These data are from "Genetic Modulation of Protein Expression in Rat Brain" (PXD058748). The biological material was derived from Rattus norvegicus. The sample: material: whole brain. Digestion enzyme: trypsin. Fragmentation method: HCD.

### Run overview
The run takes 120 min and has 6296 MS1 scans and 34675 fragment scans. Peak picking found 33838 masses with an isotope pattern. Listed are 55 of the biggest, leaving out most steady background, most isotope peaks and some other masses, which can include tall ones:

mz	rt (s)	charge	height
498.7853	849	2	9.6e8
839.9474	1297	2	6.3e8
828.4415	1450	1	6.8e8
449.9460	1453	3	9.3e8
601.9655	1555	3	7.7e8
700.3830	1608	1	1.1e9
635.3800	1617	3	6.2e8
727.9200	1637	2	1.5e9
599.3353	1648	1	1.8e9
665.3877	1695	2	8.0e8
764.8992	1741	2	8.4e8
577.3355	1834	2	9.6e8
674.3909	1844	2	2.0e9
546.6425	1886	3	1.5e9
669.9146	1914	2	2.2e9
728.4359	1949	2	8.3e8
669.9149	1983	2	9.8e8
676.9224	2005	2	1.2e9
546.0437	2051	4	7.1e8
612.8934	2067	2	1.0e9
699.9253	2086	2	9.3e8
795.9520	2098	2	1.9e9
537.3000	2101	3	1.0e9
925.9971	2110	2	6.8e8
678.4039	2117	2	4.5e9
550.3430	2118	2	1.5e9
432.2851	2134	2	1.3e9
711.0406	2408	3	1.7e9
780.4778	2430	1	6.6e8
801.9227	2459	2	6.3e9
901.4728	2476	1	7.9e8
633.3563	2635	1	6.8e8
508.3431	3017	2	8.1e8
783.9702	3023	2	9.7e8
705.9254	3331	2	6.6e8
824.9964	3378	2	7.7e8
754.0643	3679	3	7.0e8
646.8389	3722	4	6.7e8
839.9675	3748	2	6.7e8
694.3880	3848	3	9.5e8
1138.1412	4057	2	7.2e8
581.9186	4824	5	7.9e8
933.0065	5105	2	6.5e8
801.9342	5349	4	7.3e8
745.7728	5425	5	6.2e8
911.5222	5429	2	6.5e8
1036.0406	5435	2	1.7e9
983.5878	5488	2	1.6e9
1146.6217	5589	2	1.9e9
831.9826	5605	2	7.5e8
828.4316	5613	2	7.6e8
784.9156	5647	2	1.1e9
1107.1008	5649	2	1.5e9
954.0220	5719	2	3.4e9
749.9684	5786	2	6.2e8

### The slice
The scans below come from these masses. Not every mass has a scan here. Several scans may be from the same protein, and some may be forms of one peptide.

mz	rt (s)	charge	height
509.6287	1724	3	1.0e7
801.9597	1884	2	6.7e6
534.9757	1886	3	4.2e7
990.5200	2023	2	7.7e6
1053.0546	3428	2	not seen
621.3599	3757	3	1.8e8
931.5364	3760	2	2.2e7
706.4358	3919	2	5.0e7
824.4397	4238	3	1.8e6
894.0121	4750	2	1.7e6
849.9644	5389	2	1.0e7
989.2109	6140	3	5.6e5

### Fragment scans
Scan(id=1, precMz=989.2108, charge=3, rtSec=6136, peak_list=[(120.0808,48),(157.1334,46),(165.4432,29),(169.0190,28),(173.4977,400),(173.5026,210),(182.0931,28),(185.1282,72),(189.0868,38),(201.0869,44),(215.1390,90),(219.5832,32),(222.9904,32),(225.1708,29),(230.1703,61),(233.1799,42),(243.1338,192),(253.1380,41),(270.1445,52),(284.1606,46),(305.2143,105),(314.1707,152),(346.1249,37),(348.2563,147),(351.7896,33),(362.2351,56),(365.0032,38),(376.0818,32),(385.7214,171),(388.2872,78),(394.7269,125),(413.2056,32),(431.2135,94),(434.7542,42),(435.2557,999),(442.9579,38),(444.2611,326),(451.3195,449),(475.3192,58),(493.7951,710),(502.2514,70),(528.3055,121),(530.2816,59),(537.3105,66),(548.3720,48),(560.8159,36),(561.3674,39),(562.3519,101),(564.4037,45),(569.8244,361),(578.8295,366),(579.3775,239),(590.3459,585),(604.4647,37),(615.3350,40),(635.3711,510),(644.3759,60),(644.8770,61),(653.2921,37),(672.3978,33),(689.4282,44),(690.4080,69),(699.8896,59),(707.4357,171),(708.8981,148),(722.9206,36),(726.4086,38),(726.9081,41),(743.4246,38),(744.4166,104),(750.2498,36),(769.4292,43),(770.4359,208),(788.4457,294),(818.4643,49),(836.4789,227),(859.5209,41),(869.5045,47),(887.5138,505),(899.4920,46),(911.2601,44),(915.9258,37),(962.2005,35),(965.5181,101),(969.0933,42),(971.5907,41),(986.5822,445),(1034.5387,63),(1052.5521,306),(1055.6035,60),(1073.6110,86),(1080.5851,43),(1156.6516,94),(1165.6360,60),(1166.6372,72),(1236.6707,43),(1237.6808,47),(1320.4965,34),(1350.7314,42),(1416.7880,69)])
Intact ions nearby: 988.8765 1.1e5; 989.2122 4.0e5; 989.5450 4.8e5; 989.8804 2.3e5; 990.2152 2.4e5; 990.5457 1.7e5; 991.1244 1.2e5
Proposed sequence: (tmtpro)-GLDPTVVSTLEALEALSEEQQK(tmtpro) (very high, 99%)
Source protein: FERM and PDZ domain-containing protein 4 (Frmpd4, A0A8I6ALA6)
Peak annotations:
y1	451.3195
y2	579.3775
y3	707.4357
y4	836.4789
y5	965.5181
y6	1052.5521
y7	1165.6360
y8	1236.6707
b1	362.2351
b2	475.3192
b3	590.3459
b5	788.4457
b6	887.5138
b7	986.5822
b8	1073.6110
b11	1416.7880
y2-18	561.3674
y3-18	689.4282
y3-17	690.4080
y4-18	818.4643
y6-18	1034.5387
y17-18^2	1080.5851
b5-18	770.4359
b6-18	869.5045
b8-18	1055.6035
b9-18	1156.6516
a3	562.3519
a6	859.5209
int(LEA)	314.1707
int(SEE)	346.1249
int(DPTV)	413.2056
int(STLE)	431.2135
cleaved tag	305.2143
y7 M+1	1166.6372
y8 M+1	1237.6808

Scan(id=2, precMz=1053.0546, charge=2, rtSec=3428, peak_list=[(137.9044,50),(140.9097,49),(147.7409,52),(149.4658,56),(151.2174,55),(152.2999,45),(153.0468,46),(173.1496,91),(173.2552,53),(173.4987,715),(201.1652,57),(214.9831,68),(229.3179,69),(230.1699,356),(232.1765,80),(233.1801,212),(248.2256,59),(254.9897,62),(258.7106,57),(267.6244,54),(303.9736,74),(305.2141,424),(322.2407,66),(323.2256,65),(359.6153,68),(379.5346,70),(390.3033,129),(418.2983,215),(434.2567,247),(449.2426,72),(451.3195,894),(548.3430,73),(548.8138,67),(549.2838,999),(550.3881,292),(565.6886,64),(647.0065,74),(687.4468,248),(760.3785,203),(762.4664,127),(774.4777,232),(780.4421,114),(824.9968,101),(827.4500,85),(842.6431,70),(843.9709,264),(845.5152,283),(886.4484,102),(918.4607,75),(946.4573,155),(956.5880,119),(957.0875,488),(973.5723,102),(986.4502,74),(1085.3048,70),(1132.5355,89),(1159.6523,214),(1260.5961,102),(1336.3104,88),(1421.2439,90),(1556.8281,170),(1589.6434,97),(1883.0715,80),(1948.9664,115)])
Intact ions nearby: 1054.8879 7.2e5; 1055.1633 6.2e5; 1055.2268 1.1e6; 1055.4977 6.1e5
Proposed sequence: (tmtpro)-EDPNWWQASHVK(tmtpro) (very high, 99%)
Source protein: Protein associated with LIN7 2, MAGUK p55 family member (Pals2, B5DFE0)
Peak annotations:
y1	451.3195
y2	550.3881
y3	687.4468
y4	774.4777
y5	845.5152
y6	973.5723
y7	1159.6523
y10	1556.8281
b1	434.2567
b2	549.2838
b4	760.3785
b5	946.4573
b6	1132.5355
b7	1260.5961
a5	918.4607
cleaved tag	305.2141

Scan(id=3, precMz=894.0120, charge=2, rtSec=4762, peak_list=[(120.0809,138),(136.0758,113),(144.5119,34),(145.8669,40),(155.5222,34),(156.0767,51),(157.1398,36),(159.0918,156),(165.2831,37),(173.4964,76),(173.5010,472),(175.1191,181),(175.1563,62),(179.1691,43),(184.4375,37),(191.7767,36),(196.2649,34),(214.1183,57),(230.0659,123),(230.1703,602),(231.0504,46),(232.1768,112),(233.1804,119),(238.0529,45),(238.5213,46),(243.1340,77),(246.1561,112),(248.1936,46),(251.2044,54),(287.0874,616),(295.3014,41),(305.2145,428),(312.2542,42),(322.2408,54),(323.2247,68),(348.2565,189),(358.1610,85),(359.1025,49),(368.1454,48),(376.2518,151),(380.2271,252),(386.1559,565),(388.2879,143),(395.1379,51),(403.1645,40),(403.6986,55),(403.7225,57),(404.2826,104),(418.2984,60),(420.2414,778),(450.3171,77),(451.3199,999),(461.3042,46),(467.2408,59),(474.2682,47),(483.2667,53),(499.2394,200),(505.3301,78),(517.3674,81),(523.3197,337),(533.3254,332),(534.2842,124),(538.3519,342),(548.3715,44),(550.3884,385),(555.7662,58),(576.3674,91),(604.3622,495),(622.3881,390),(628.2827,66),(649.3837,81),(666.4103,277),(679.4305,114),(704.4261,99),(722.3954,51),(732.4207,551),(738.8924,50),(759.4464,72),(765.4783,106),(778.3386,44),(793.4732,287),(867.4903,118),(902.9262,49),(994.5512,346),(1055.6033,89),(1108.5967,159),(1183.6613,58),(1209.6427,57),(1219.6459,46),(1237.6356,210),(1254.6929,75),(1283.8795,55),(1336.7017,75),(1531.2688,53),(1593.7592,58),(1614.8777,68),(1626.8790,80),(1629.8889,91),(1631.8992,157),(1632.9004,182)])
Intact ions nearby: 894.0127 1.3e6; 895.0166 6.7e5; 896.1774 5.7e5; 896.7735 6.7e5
Proposed sequence: (tmtpro)-DLAQYVNEVK(tmtpro) (very high, 99%)
Source protein: Vav guanine nucleotide exchange factor 3 (Vav3, F1LWB1)
Peak annotations:
y1	451.3199
y2	550.3884
y3	679.4305
y4	793.4732
y6	1055.6033
y7	1183.6613
y8	1254.6929
b1	420.2414
b2	533.3254
b3	604.3622
b4	732.4207
b6	994.5512
b7	1108.5967
b8	1237.6356
b9	1336.7017
a2	505.3301
a3	576.3674
a4	704.4261
a8	1209.6427
imm(Y)	136.0758
cleaved tag	305.2145

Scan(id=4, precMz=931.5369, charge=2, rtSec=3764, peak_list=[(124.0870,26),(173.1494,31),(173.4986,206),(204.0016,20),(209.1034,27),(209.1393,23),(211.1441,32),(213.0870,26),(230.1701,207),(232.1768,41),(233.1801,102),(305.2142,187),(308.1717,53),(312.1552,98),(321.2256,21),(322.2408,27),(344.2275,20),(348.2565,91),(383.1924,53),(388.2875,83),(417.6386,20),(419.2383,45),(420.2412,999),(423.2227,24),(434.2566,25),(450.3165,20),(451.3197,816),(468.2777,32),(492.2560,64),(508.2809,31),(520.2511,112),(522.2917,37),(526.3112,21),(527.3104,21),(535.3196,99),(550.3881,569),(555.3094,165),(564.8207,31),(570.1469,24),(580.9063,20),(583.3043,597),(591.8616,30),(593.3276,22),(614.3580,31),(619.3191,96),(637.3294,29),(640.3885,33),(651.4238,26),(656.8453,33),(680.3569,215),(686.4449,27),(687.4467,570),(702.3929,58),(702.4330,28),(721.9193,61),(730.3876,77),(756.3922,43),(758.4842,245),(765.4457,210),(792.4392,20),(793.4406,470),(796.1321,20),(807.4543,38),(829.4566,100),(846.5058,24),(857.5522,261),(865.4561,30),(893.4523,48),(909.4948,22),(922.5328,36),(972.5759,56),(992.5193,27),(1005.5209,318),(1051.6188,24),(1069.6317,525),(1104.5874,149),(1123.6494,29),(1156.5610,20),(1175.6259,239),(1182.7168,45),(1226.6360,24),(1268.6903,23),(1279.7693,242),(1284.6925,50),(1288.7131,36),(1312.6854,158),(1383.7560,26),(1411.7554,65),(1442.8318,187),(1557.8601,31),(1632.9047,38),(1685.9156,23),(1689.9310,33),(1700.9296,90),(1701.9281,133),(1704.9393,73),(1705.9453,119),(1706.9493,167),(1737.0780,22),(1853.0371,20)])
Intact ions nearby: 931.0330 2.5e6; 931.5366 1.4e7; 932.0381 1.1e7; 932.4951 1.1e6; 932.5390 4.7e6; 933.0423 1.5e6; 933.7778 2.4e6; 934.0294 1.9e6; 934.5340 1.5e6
Proposed sequence: (tmtpro)-DYPLPDVAHVK(tmtpro) (very high, 99%)
Source protein: Cytochrome c oxidase subunit 4 isoform 1, mitochondrial (Cox4i1, P10888)
Peak annotations:
y1	451.3197
y2	550.3881
y3	687.4467
y4	758.4842
y5	857.5522
y6	972.5759
y7	1069.6317
y7^2	535.3196
y8	1182.7168
y8^2	591.8616
y9	1279.7693
y9^2	640.3885
y10	1442.8318
y10^2	721.9193
b1	420.2412
b2	583.3043
b3	680.3569
b4	793.4406
b6	1005.5209
b7	1104.5874
b8	1175.6259
b9	1312.6854
b9^2	656.8453
b10	1411.7554
y7-18	1051.6188
y7-18^2	526.3112
a2	555.3094
a4	765.4457
a9	1284.6925
a10	1383.7560
precursor-18^2	922.5328
int(AH)	209.1034
int(PL)	211.1441
int(PD)	213.0870
int(VAH)	308.1717
int(PDV)	312.1552
int(PDVA)	383.1924
int(PLPD)	423.2227
int(PDVAH)	520.2511
int(PLPDV)	522.2917
int(PLPDVA)	593.3276
int(PDVAHV)	619.3191
cleaved tag	305.2142

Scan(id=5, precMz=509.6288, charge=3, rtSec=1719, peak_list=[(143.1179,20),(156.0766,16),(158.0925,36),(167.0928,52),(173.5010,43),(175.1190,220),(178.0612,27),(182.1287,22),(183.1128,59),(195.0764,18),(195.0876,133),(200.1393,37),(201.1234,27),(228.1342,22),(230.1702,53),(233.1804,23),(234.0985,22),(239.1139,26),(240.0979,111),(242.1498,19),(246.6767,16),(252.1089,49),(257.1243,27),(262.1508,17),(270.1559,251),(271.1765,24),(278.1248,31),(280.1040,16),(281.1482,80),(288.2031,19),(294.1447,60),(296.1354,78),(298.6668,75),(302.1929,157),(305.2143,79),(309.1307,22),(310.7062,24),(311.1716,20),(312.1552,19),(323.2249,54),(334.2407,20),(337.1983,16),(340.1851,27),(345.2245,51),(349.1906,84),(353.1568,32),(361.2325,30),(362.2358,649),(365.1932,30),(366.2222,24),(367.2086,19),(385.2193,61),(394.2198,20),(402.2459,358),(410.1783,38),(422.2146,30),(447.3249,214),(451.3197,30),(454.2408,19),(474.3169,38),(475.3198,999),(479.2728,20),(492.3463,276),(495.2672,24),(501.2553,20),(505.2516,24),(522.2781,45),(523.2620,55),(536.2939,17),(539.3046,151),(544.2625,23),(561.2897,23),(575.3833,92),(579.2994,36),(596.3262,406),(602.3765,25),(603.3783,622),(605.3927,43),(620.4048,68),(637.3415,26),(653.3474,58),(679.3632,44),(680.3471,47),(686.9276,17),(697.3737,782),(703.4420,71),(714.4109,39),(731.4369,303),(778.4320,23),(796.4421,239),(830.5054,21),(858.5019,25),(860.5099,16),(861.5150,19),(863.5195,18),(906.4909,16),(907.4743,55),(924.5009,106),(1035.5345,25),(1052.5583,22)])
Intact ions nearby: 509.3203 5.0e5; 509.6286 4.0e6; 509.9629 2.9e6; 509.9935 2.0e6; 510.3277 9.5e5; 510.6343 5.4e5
Proposed sequence: (tmtpro)-GLQQVTGHGGLR (very high, 99%)
Source protein: NADH dehydrogenase [ubiquinone] 1 alpha subcomplex subunit 12 (Ndufa12, F1LXA0)
Peak annotations:
y1	175.1190
y2	288.2031
y3	345.2245
y4	402.2459
y5	539.3046
y5^2	270.1559
y6	596.3262
y6^2	298.6668
y7	697.3737
y7^2	349.1906
y8	796.4421
y9	924.5009
y10	1052.5583
b1	362.2358
b2	475.3198
b3	603.3783
b4	731.4369
b5	830.5054
y1-17	158.0925
y2-17	271.1765
y4-17	385.2193
y5-17	522.2781
y6-17	579.2994
y7-18	679.3632
y7-17	680.3471
y7-18^2	340.1851
y8-18	778.4320
y9-18	906.4909
y9-17	907.4743
y9-17^2	454.2408
y10-17	1035.5345
b4-17	714.4109
a1	334.2407
a2	447.3249
a3	575.3833
a4	703.4420
int(GH-28)	167.0928
int(VT-18)	183.1128
int(GH)	195.0876
int(QV-28)	200.1393
int(VT)	201.1234
int(QV)	228.1342
int(LQ)	242.1498
int(GHG)	252.1089
int(QQ)	257.1243
int(TGH-18)	278.1248
int(TGH)	296.1354
int(GHGG)	309.1307
int(TGHG)	353.1568
int(HGGL)	365.1932
cleaved tag	305.2143

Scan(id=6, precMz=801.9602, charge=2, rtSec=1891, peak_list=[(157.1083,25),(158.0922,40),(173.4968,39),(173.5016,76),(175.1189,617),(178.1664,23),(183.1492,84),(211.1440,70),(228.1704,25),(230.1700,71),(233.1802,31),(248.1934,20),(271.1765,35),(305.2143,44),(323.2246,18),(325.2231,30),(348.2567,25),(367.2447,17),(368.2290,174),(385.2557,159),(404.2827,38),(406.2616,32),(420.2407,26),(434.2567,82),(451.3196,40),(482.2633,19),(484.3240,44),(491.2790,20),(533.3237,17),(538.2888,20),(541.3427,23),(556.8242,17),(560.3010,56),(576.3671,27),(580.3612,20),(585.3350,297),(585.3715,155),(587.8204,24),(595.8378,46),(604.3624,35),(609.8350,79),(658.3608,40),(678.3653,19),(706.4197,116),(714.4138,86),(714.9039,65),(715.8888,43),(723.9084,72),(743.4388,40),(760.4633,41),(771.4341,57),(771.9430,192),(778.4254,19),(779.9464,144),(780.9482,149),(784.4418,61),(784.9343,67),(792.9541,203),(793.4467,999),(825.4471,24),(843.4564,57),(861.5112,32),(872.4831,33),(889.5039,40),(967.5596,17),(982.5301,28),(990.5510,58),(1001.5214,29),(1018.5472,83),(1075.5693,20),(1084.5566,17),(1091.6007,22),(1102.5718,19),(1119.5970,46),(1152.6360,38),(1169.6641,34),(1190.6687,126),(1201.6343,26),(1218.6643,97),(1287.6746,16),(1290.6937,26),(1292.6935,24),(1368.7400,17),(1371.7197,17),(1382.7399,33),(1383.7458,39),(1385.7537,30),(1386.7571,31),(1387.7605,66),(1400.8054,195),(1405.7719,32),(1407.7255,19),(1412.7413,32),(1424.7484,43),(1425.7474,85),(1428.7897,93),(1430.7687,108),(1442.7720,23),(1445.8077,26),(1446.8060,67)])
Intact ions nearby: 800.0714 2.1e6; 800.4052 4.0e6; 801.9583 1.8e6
Proposed sequence: (tmtpro)-EGIREETVPLR (very high, 99%)
Source protein: Proteasome subunit beta type-1 (Psmb1, P18421)
Peak annotations:
y1	175.1189
y3	385.2557
y4	484.3240
y5	585.3715
y6	714.4138
y7	843.4564
y9^2	556.8242
y10	1169.6641
y10^2	585.3350
b1	434.2567
b2	491.2790
b3	604.3624
b4	760.4633
b5	889.5039
b6	1018.5472
b7	1119.5970
b7^2	560.3010
b8	1218.6643
b8^2	609.8350
b9^2	658.3608
b10	1428.7897
b10^2	714.9039
y1-18	157.1083
y1-17	158.0922
y2-17	271.1765
y3-18	367.2447
y3-17	368.2290
y7-18	825.4471
y8-17	982.5301
y10-17	1152.6360
b4-17	743.4388
b5-17	872.4831
b6-17	1001.5214
b7-17	1102.5718
b8-17	1201.6343
a1	406.2616
a3	576.3671
a5	861.5112
a6	990.5510
a7	1091.6007
a8	1190.6687
a10	1400.8054
precursor-18^2	792.9541
precursor-17^2	793.4467
int(PL-28)	183.1492
int(PL)	211.1440
cleaved tag	305.2143

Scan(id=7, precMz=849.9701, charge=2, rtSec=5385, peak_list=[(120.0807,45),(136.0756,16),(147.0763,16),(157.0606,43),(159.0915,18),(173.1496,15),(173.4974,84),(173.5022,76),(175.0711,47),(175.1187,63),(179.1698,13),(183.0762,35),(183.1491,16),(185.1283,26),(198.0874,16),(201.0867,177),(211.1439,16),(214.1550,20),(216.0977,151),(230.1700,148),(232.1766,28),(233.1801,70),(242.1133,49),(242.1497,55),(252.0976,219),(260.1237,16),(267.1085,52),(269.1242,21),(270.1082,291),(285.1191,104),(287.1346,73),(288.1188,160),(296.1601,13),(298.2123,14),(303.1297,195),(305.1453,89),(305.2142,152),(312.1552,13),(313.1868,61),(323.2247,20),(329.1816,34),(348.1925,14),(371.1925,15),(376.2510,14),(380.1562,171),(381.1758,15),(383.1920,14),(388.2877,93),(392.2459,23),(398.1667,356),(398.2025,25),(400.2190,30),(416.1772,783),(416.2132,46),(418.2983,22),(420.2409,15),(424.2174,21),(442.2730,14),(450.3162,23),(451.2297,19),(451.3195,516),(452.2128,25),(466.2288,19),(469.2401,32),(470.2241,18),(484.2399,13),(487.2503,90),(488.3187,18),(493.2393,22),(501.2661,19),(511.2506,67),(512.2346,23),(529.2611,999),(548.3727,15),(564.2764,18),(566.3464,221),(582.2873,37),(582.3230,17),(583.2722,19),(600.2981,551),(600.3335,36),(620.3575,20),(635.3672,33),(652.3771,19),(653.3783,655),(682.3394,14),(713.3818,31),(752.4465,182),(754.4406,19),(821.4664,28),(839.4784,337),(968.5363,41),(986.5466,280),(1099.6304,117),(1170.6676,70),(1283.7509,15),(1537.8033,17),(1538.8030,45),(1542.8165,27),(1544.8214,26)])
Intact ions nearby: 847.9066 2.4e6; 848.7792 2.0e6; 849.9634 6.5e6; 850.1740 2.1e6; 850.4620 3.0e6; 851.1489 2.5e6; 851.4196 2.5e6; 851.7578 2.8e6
Proposed sequence: (ac)-ASSQLALFSVSDK(tmtpro) (high, 90%)
Source protein: Bifunctional purine biosynthesis protein ATIC (Atic, O35567)
Peak annotations:
y1	451.3195
y2	566.3464
y3	653.3783
y4	752.4465
y5	839.4784
y6	986.5466
y7	1099.6304
y8	1170.6676
y9	1283.7509
b2	201.0867
b3	288.1188
b4	416.1772
b5	529.2611
b6	600.2981
b7	713.3818
y3-18	635.3672
y5-18	821.4664
y6-18	968.5363
b2-18	183.0762
b3-18	270.1082
b4-18	398.1667
b5-18	511.2506
b5-17	512.2346
b6-18	582.2873
b6-17	583.2722
a3	260.1237
a5	501.2661
int(SS-28)	147.0763
int(SS-18)	157.0606
int(SS)	175.0711
int(LA)	185.1283
int(SQ-18)	198.0874
int(QL-28)	214.1550
int(SQ)	216.0977
int(QL)	242.1497
int(SSQ-18)	285.1191
int(LAL)	298.2123
int(SSQ)	303.1297
int(QLA)	313.1868
int(SQL)	329.1816
int(LFS)	348.1925
int(SQLA)	400.2190
int(SSQL)	416.2132
imm(F)	120.0807
cleaved tag	305.2142

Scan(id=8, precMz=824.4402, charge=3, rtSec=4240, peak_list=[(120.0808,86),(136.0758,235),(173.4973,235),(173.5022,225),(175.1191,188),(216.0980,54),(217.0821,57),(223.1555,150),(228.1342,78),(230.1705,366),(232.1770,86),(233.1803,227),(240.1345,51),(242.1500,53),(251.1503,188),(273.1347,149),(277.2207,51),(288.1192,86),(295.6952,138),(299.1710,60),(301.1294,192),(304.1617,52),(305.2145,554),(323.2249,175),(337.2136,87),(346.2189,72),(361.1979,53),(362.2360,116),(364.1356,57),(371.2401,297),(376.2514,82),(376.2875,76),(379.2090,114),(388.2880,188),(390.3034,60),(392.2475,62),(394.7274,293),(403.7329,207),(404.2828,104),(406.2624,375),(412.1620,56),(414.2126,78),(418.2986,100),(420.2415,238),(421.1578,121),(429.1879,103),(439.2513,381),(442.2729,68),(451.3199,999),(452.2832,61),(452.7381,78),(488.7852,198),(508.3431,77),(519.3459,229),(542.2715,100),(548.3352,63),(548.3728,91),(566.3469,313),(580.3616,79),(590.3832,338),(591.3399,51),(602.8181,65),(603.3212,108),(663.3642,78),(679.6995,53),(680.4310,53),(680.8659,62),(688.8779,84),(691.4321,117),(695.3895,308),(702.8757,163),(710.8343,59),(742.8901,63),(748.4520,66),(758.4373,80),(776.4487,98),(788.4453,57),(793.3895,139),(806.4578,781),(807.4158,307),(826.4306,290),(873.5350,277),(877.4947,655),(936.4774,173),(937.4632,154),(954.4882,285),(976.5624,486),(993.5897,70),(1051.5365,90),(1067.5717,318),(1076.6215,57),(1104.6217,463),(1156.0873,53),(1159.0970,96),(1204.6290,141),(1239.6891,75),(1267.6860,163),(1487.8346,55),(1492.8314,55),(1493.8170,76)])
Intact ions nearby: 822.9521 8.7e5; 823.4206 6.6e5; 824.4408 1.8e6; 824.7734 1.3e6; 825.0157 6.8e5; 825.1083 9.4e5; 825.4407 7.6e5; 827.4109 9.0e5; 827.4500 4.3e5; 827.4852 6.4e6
Proposed sequence: (tmtpro)-TLATDAVQYHLQMEDK(tmtpro) (very high, 99%)
Source protein: Fibronectin type III domain containing 3a (Fndc3a, A0A8I6AXU9)
Peak annotations:
y1	451.3199
y2	566.3469
y3	695.3895
y4	826.4306
y5	954.4882
y6	1067.5717
y7	1204.6290
y7^2	602.8181
b1	406.2624
b2	519.3459
b3	590.3832
b4	691.4321
b5	806.4578
b6	877.4947
b7	976.5624
b8	1104.6217
b9	1267.6860
b10^2	702.8757
y2-18	548.3352
y5-18	936.4774
y5-17	937.4632
b5-18	788.4453
a8	1076.6215
a9	1239.6891
int(TD)	217.0821
int(HL-28)	223.1555
int(VQ)	228.1342
int(LQ)	242.1500
int(HL)	251.1503
int(YH-28)	273.1347
int(ATD)	288.1192
int(AVQ)	299.1710
int(YH)	301.1294
int(HLQ)	379.2090
int(YHL)	414.2126
int(QYH)	429.1879
int(QYHL)	542.2715
imm(Y)	136.0758
cleaved tag	305.2145

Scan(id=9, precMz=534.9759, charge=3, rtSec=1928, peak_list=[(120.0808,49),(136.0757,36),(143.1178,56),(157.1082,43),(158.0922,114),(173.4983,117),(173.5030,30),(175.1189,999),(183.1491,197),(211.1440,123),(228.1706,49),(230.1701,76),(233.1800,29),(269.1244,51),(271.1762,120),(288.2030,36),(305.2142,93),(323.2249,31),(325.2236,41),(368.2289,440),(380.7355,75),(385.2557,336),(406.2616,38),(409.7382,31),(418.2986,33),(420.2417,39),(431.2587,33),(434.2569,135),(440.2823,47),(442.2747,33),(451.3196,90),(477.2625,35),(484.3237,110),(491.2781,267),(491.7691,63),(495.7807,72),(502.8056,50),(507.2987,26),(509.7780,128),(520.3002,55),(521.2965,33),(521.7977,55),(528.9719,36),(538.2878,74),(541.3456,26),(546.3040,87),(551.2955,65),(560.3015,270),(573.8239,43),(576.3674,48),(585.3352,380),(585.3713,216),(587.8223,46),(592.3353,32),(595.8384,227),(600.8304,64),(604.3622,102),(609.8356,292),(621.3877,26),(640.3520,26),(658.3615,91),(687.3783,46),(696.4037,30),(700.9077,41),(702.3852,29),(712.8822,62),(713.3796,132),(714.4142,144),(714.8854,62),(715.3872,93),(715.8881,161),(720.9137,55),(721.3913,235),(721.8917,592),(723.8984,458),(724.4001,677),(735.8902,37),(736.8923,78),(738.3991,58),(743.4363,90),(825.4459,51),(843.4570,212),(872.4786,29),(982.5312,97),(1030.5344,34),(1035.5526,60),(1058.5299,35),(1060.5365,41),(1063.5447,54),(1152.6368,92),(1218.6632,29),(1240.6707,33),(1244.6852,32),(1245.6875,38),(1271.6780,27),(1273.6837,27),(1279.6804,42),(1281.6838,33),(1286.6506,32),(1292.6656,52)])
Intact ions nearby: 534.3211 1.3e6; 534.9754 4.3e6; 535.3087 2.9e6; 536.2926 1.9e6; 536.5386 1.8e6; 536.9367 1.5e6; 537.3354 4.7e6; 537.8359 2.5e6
Same neutral mass as scan 6, at another charge. Shared peaks include scan 6's b9^2, y1, y3, y4, y5, y6, y7 and y10^2.
Proposed sequence: (tmtpro)-EGIREETVPLR (very high, 99%)
Source protein: Proteasome subunit beta type-1 (Psmb1, P18421)
Peak annotations:
y1	175.1189
y2	288.2030
y3	385.2557
y4	484.3237
y5	585.3713
y6	714.4142
y7	843.4570
y10^2	585.3352
b1	434.2569
b2	491.2781
b3	604.3622
b4^2	380.7355
b6^2	509.7780
b7^2	560.3015
b8	1218.6632
b8^2	609.8356
b9^2	658.3615
y1-18	157.1082
y1-17	158.0922
y2-17	271.1762
y3-17	368.2289
y6-18	696.4037
y7-18	825.4459
y8-17	982.5312
y8-17^2	491.7691
y10-17	1152.6368
b4-17	743.4363
b5-17	872.4786
b7-18^2	551.2955
b8-18^2	600.8304
a1	406.2616
a3	576.3674
precursor-18^3	528.9719
int(PL-28)	183.1491
int(PL)	211.1440
cleaved tag	305.2142

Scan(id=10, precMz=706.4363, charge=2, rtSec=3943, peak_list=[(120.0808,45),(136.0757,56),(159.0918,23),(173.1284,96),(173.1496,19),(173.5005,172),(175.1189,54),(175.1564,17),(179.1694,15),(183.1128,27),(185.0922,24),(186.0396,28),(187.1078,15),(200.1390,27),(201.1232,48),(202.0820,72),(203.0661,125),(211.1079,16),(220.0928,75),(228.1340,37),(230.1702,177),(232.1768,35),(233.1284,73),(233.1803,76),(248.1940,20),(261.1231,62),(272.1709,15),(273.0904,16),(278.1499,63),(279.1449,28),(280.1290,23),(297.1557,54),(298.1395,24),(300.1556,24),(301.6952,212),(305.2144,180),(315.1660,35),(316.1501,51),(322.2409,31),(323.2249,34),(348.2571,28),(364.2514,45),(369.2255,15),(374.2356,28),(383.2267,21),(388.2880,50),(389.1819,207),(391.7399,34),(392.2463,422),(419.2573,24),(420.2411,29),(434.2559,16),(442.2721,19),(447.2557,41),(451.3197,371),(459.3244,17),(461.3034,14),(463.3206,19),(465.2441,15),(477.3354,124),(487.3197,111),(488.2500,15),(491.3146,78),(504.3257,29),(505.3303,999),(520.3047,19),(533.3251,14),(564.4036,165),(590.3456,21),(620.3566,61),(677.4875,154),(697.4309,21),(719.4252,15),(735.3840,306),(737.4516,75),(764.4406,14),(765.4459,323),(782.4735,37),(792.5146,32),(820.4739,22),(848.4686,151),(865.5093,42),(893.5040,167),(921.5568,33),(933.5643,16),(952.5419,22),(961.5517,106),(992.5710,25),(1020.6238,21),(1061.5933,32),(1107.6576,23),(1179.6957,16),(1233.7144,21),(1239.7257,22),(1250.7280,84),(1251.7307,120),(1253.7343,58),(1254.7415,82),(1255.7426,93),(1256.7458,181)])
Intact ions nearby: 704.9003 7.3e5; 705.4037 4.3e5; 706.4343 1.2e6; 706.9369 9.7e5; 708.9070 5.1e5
Proposed sequence: (tmtpro)-SIDDLLK(tmtpro) (low, 45%) / (tmtpro)-SLDDIIK(tmtpro) (low, 45%)
Source protein: Multimerin-1 (Mmrn1, D4A3E0)
Peak annotations for the first candidate:
y1	451.3197
y2	564.4036
y3	677.4875
y4	792.5146
y6	1020.6238
b1	392.2463
b2	505.3303
b3	620.3566
b4	735.3840
b5	848.4686
b6	961.5517
b2-18	487.3197
a1	364.2514
a2	477.3354
a5	820.4739
precursor-18^2	697.4309
cleaved tag	305.2144

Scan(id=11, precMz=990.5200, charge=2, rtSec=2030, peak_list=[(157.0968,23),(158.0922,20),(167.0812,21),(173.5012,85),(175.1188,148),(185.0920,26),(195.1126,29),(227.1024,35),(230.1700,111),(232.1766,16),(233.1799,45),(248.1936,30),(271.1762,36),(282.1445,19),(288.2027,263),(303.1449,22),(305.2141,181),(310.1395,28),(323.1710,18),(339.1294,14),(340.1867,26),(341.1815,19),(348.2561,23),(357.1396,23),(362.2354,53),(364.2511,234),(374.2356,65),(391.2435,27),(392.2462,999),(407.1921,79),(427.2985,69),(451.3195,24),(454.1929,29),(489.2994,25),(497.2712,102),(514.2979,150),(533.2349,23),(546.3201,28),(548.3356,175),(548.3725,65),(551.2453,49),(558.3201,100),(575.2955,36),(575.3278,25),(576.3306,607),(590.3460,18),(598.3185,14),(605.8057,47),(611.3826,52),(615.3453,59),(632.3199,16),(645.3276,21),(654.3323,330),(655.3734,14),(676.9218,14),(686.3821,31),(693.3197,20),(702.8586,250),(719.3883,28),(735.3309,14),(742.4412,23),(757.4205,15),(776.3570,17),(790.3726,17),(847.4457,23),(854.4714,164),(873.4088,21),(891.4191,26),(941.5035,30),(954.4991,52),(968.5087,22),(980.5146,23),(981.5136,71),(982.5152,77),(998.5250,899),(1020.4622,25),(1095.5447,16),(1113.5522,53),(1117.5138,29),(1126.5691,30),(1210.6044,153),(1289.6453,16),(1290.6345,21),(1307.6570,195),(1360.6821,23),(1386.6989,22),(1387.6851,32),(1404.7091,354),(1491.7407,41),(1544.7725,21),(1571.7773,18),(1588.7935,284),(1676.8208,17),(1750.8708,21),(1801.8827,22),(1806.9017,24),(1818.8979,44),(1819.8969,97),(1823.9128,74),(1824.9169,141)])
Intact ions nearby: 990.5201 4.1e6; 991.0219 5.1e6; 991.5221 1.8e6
Proposed sequence: (tmtpro)-SPSPPPDGSPAATPEIR (very high, 99%)
Source protein: Myc box-dependent-interacting protein 1 (Bin1, O08839)
Peak annotations:
y1	175.1188
y2	288.2027
y4	514.2979
y5	615.3453
y6	686.3821
y7	757.4205
y8	854.4714
y9	941.5035
y10	998.5250
y11	1113.5522
y12	1210.6044
y12^2	605.8057
y13	1307.6570
y13^2	654.3323
y14	1404.7091
y14^2	702.8586
y15	1491.7407
y16	1588.7935
b1	392.2462
b2	489.2994
b3	576.3306
b7	982.5152
b9	1126.5691
y1-17	158.0922
y2-17	271.1762
y4-17	497.2712
y5-17	598.3185
y10-18	980.5146
y11-18	1095.5447
y13-18	1289.6453
y13-17	1290.6345
y13-18^2	645.3276
y14-18	1386.6989
y14-17	1387.6851
y16-17	1571.7773
b3-18	558.3201
b4-18	655.3734
a1	364.2511
a3	548.3356
precursor-18^2	981.5136
int(PS-28)	157.0968
int(PS-18)	167.0812
int(PS)	185.0920
int(PP)	195.1126
int(PE)	227.1024
int(PSP)	282.1445
int(PPD)	310.1395
int(PEI)	340.1867
int(PAAT)	341.1815
int(PDGS)	357.1396
int(PPPD)	407.1921
int(PPDGS)	454.1929
int(PPPDGS)	551.2453
cleaved tag	305.2141

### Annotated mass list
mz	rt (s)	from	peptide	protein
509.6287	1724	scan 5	(tmtpro)-GLQQVTGHGGLR	Ndufa12
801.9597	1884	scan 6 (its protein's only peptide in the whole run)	(tmtpro)-EGIREETVPLR	Psmb1 (rests on one peptide)
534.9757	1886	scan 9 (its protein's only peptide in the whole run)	(tmtpro)-EGIREETVPLR	Psmb1 (rests on one peptide)
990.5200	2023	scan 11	(tmtpro)-SPSPPPDGSPAATPEIR	Bin1
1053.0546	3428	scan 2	(tmtpro)-EDPNWWQASHVK(tmtpro)	Pals2
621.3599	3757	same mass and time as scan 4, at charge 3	(tmtpro)-DYPLPDVAHVK(tmtpro)	Cox4i1
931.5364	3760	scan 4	(tmtpro)-DYPLPDVAHVK(tmtpro)	Cox4i1
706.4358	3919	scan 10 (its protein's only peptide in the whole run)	(tmtpro)-SIDDLLK(tmtpro) (I or L uncertain)	Mmrn1 (rests on one peptide)
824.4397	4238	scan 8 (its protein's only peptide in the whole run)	(tmtpro)-TLATDAVQYHLQMEDK(tmtpro)	Fndc3a (rests on one peptide)
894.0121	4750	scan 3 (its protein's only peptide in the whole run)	(tmtpro)-DLAQYVNEVK(tmtpro)	Vav3 (rests on one peptide)
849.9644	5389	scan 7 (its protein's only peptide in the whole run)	(ac)-ASSQLALFSVSDK(tmtpro)	Atic (rests on one peptide)
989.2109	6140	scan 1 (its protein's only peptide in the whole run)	(tmtpro)-GLDPTVVSTLEALEALSEEQQK(tmtpro)	Frmpd4 (rests on one peptide)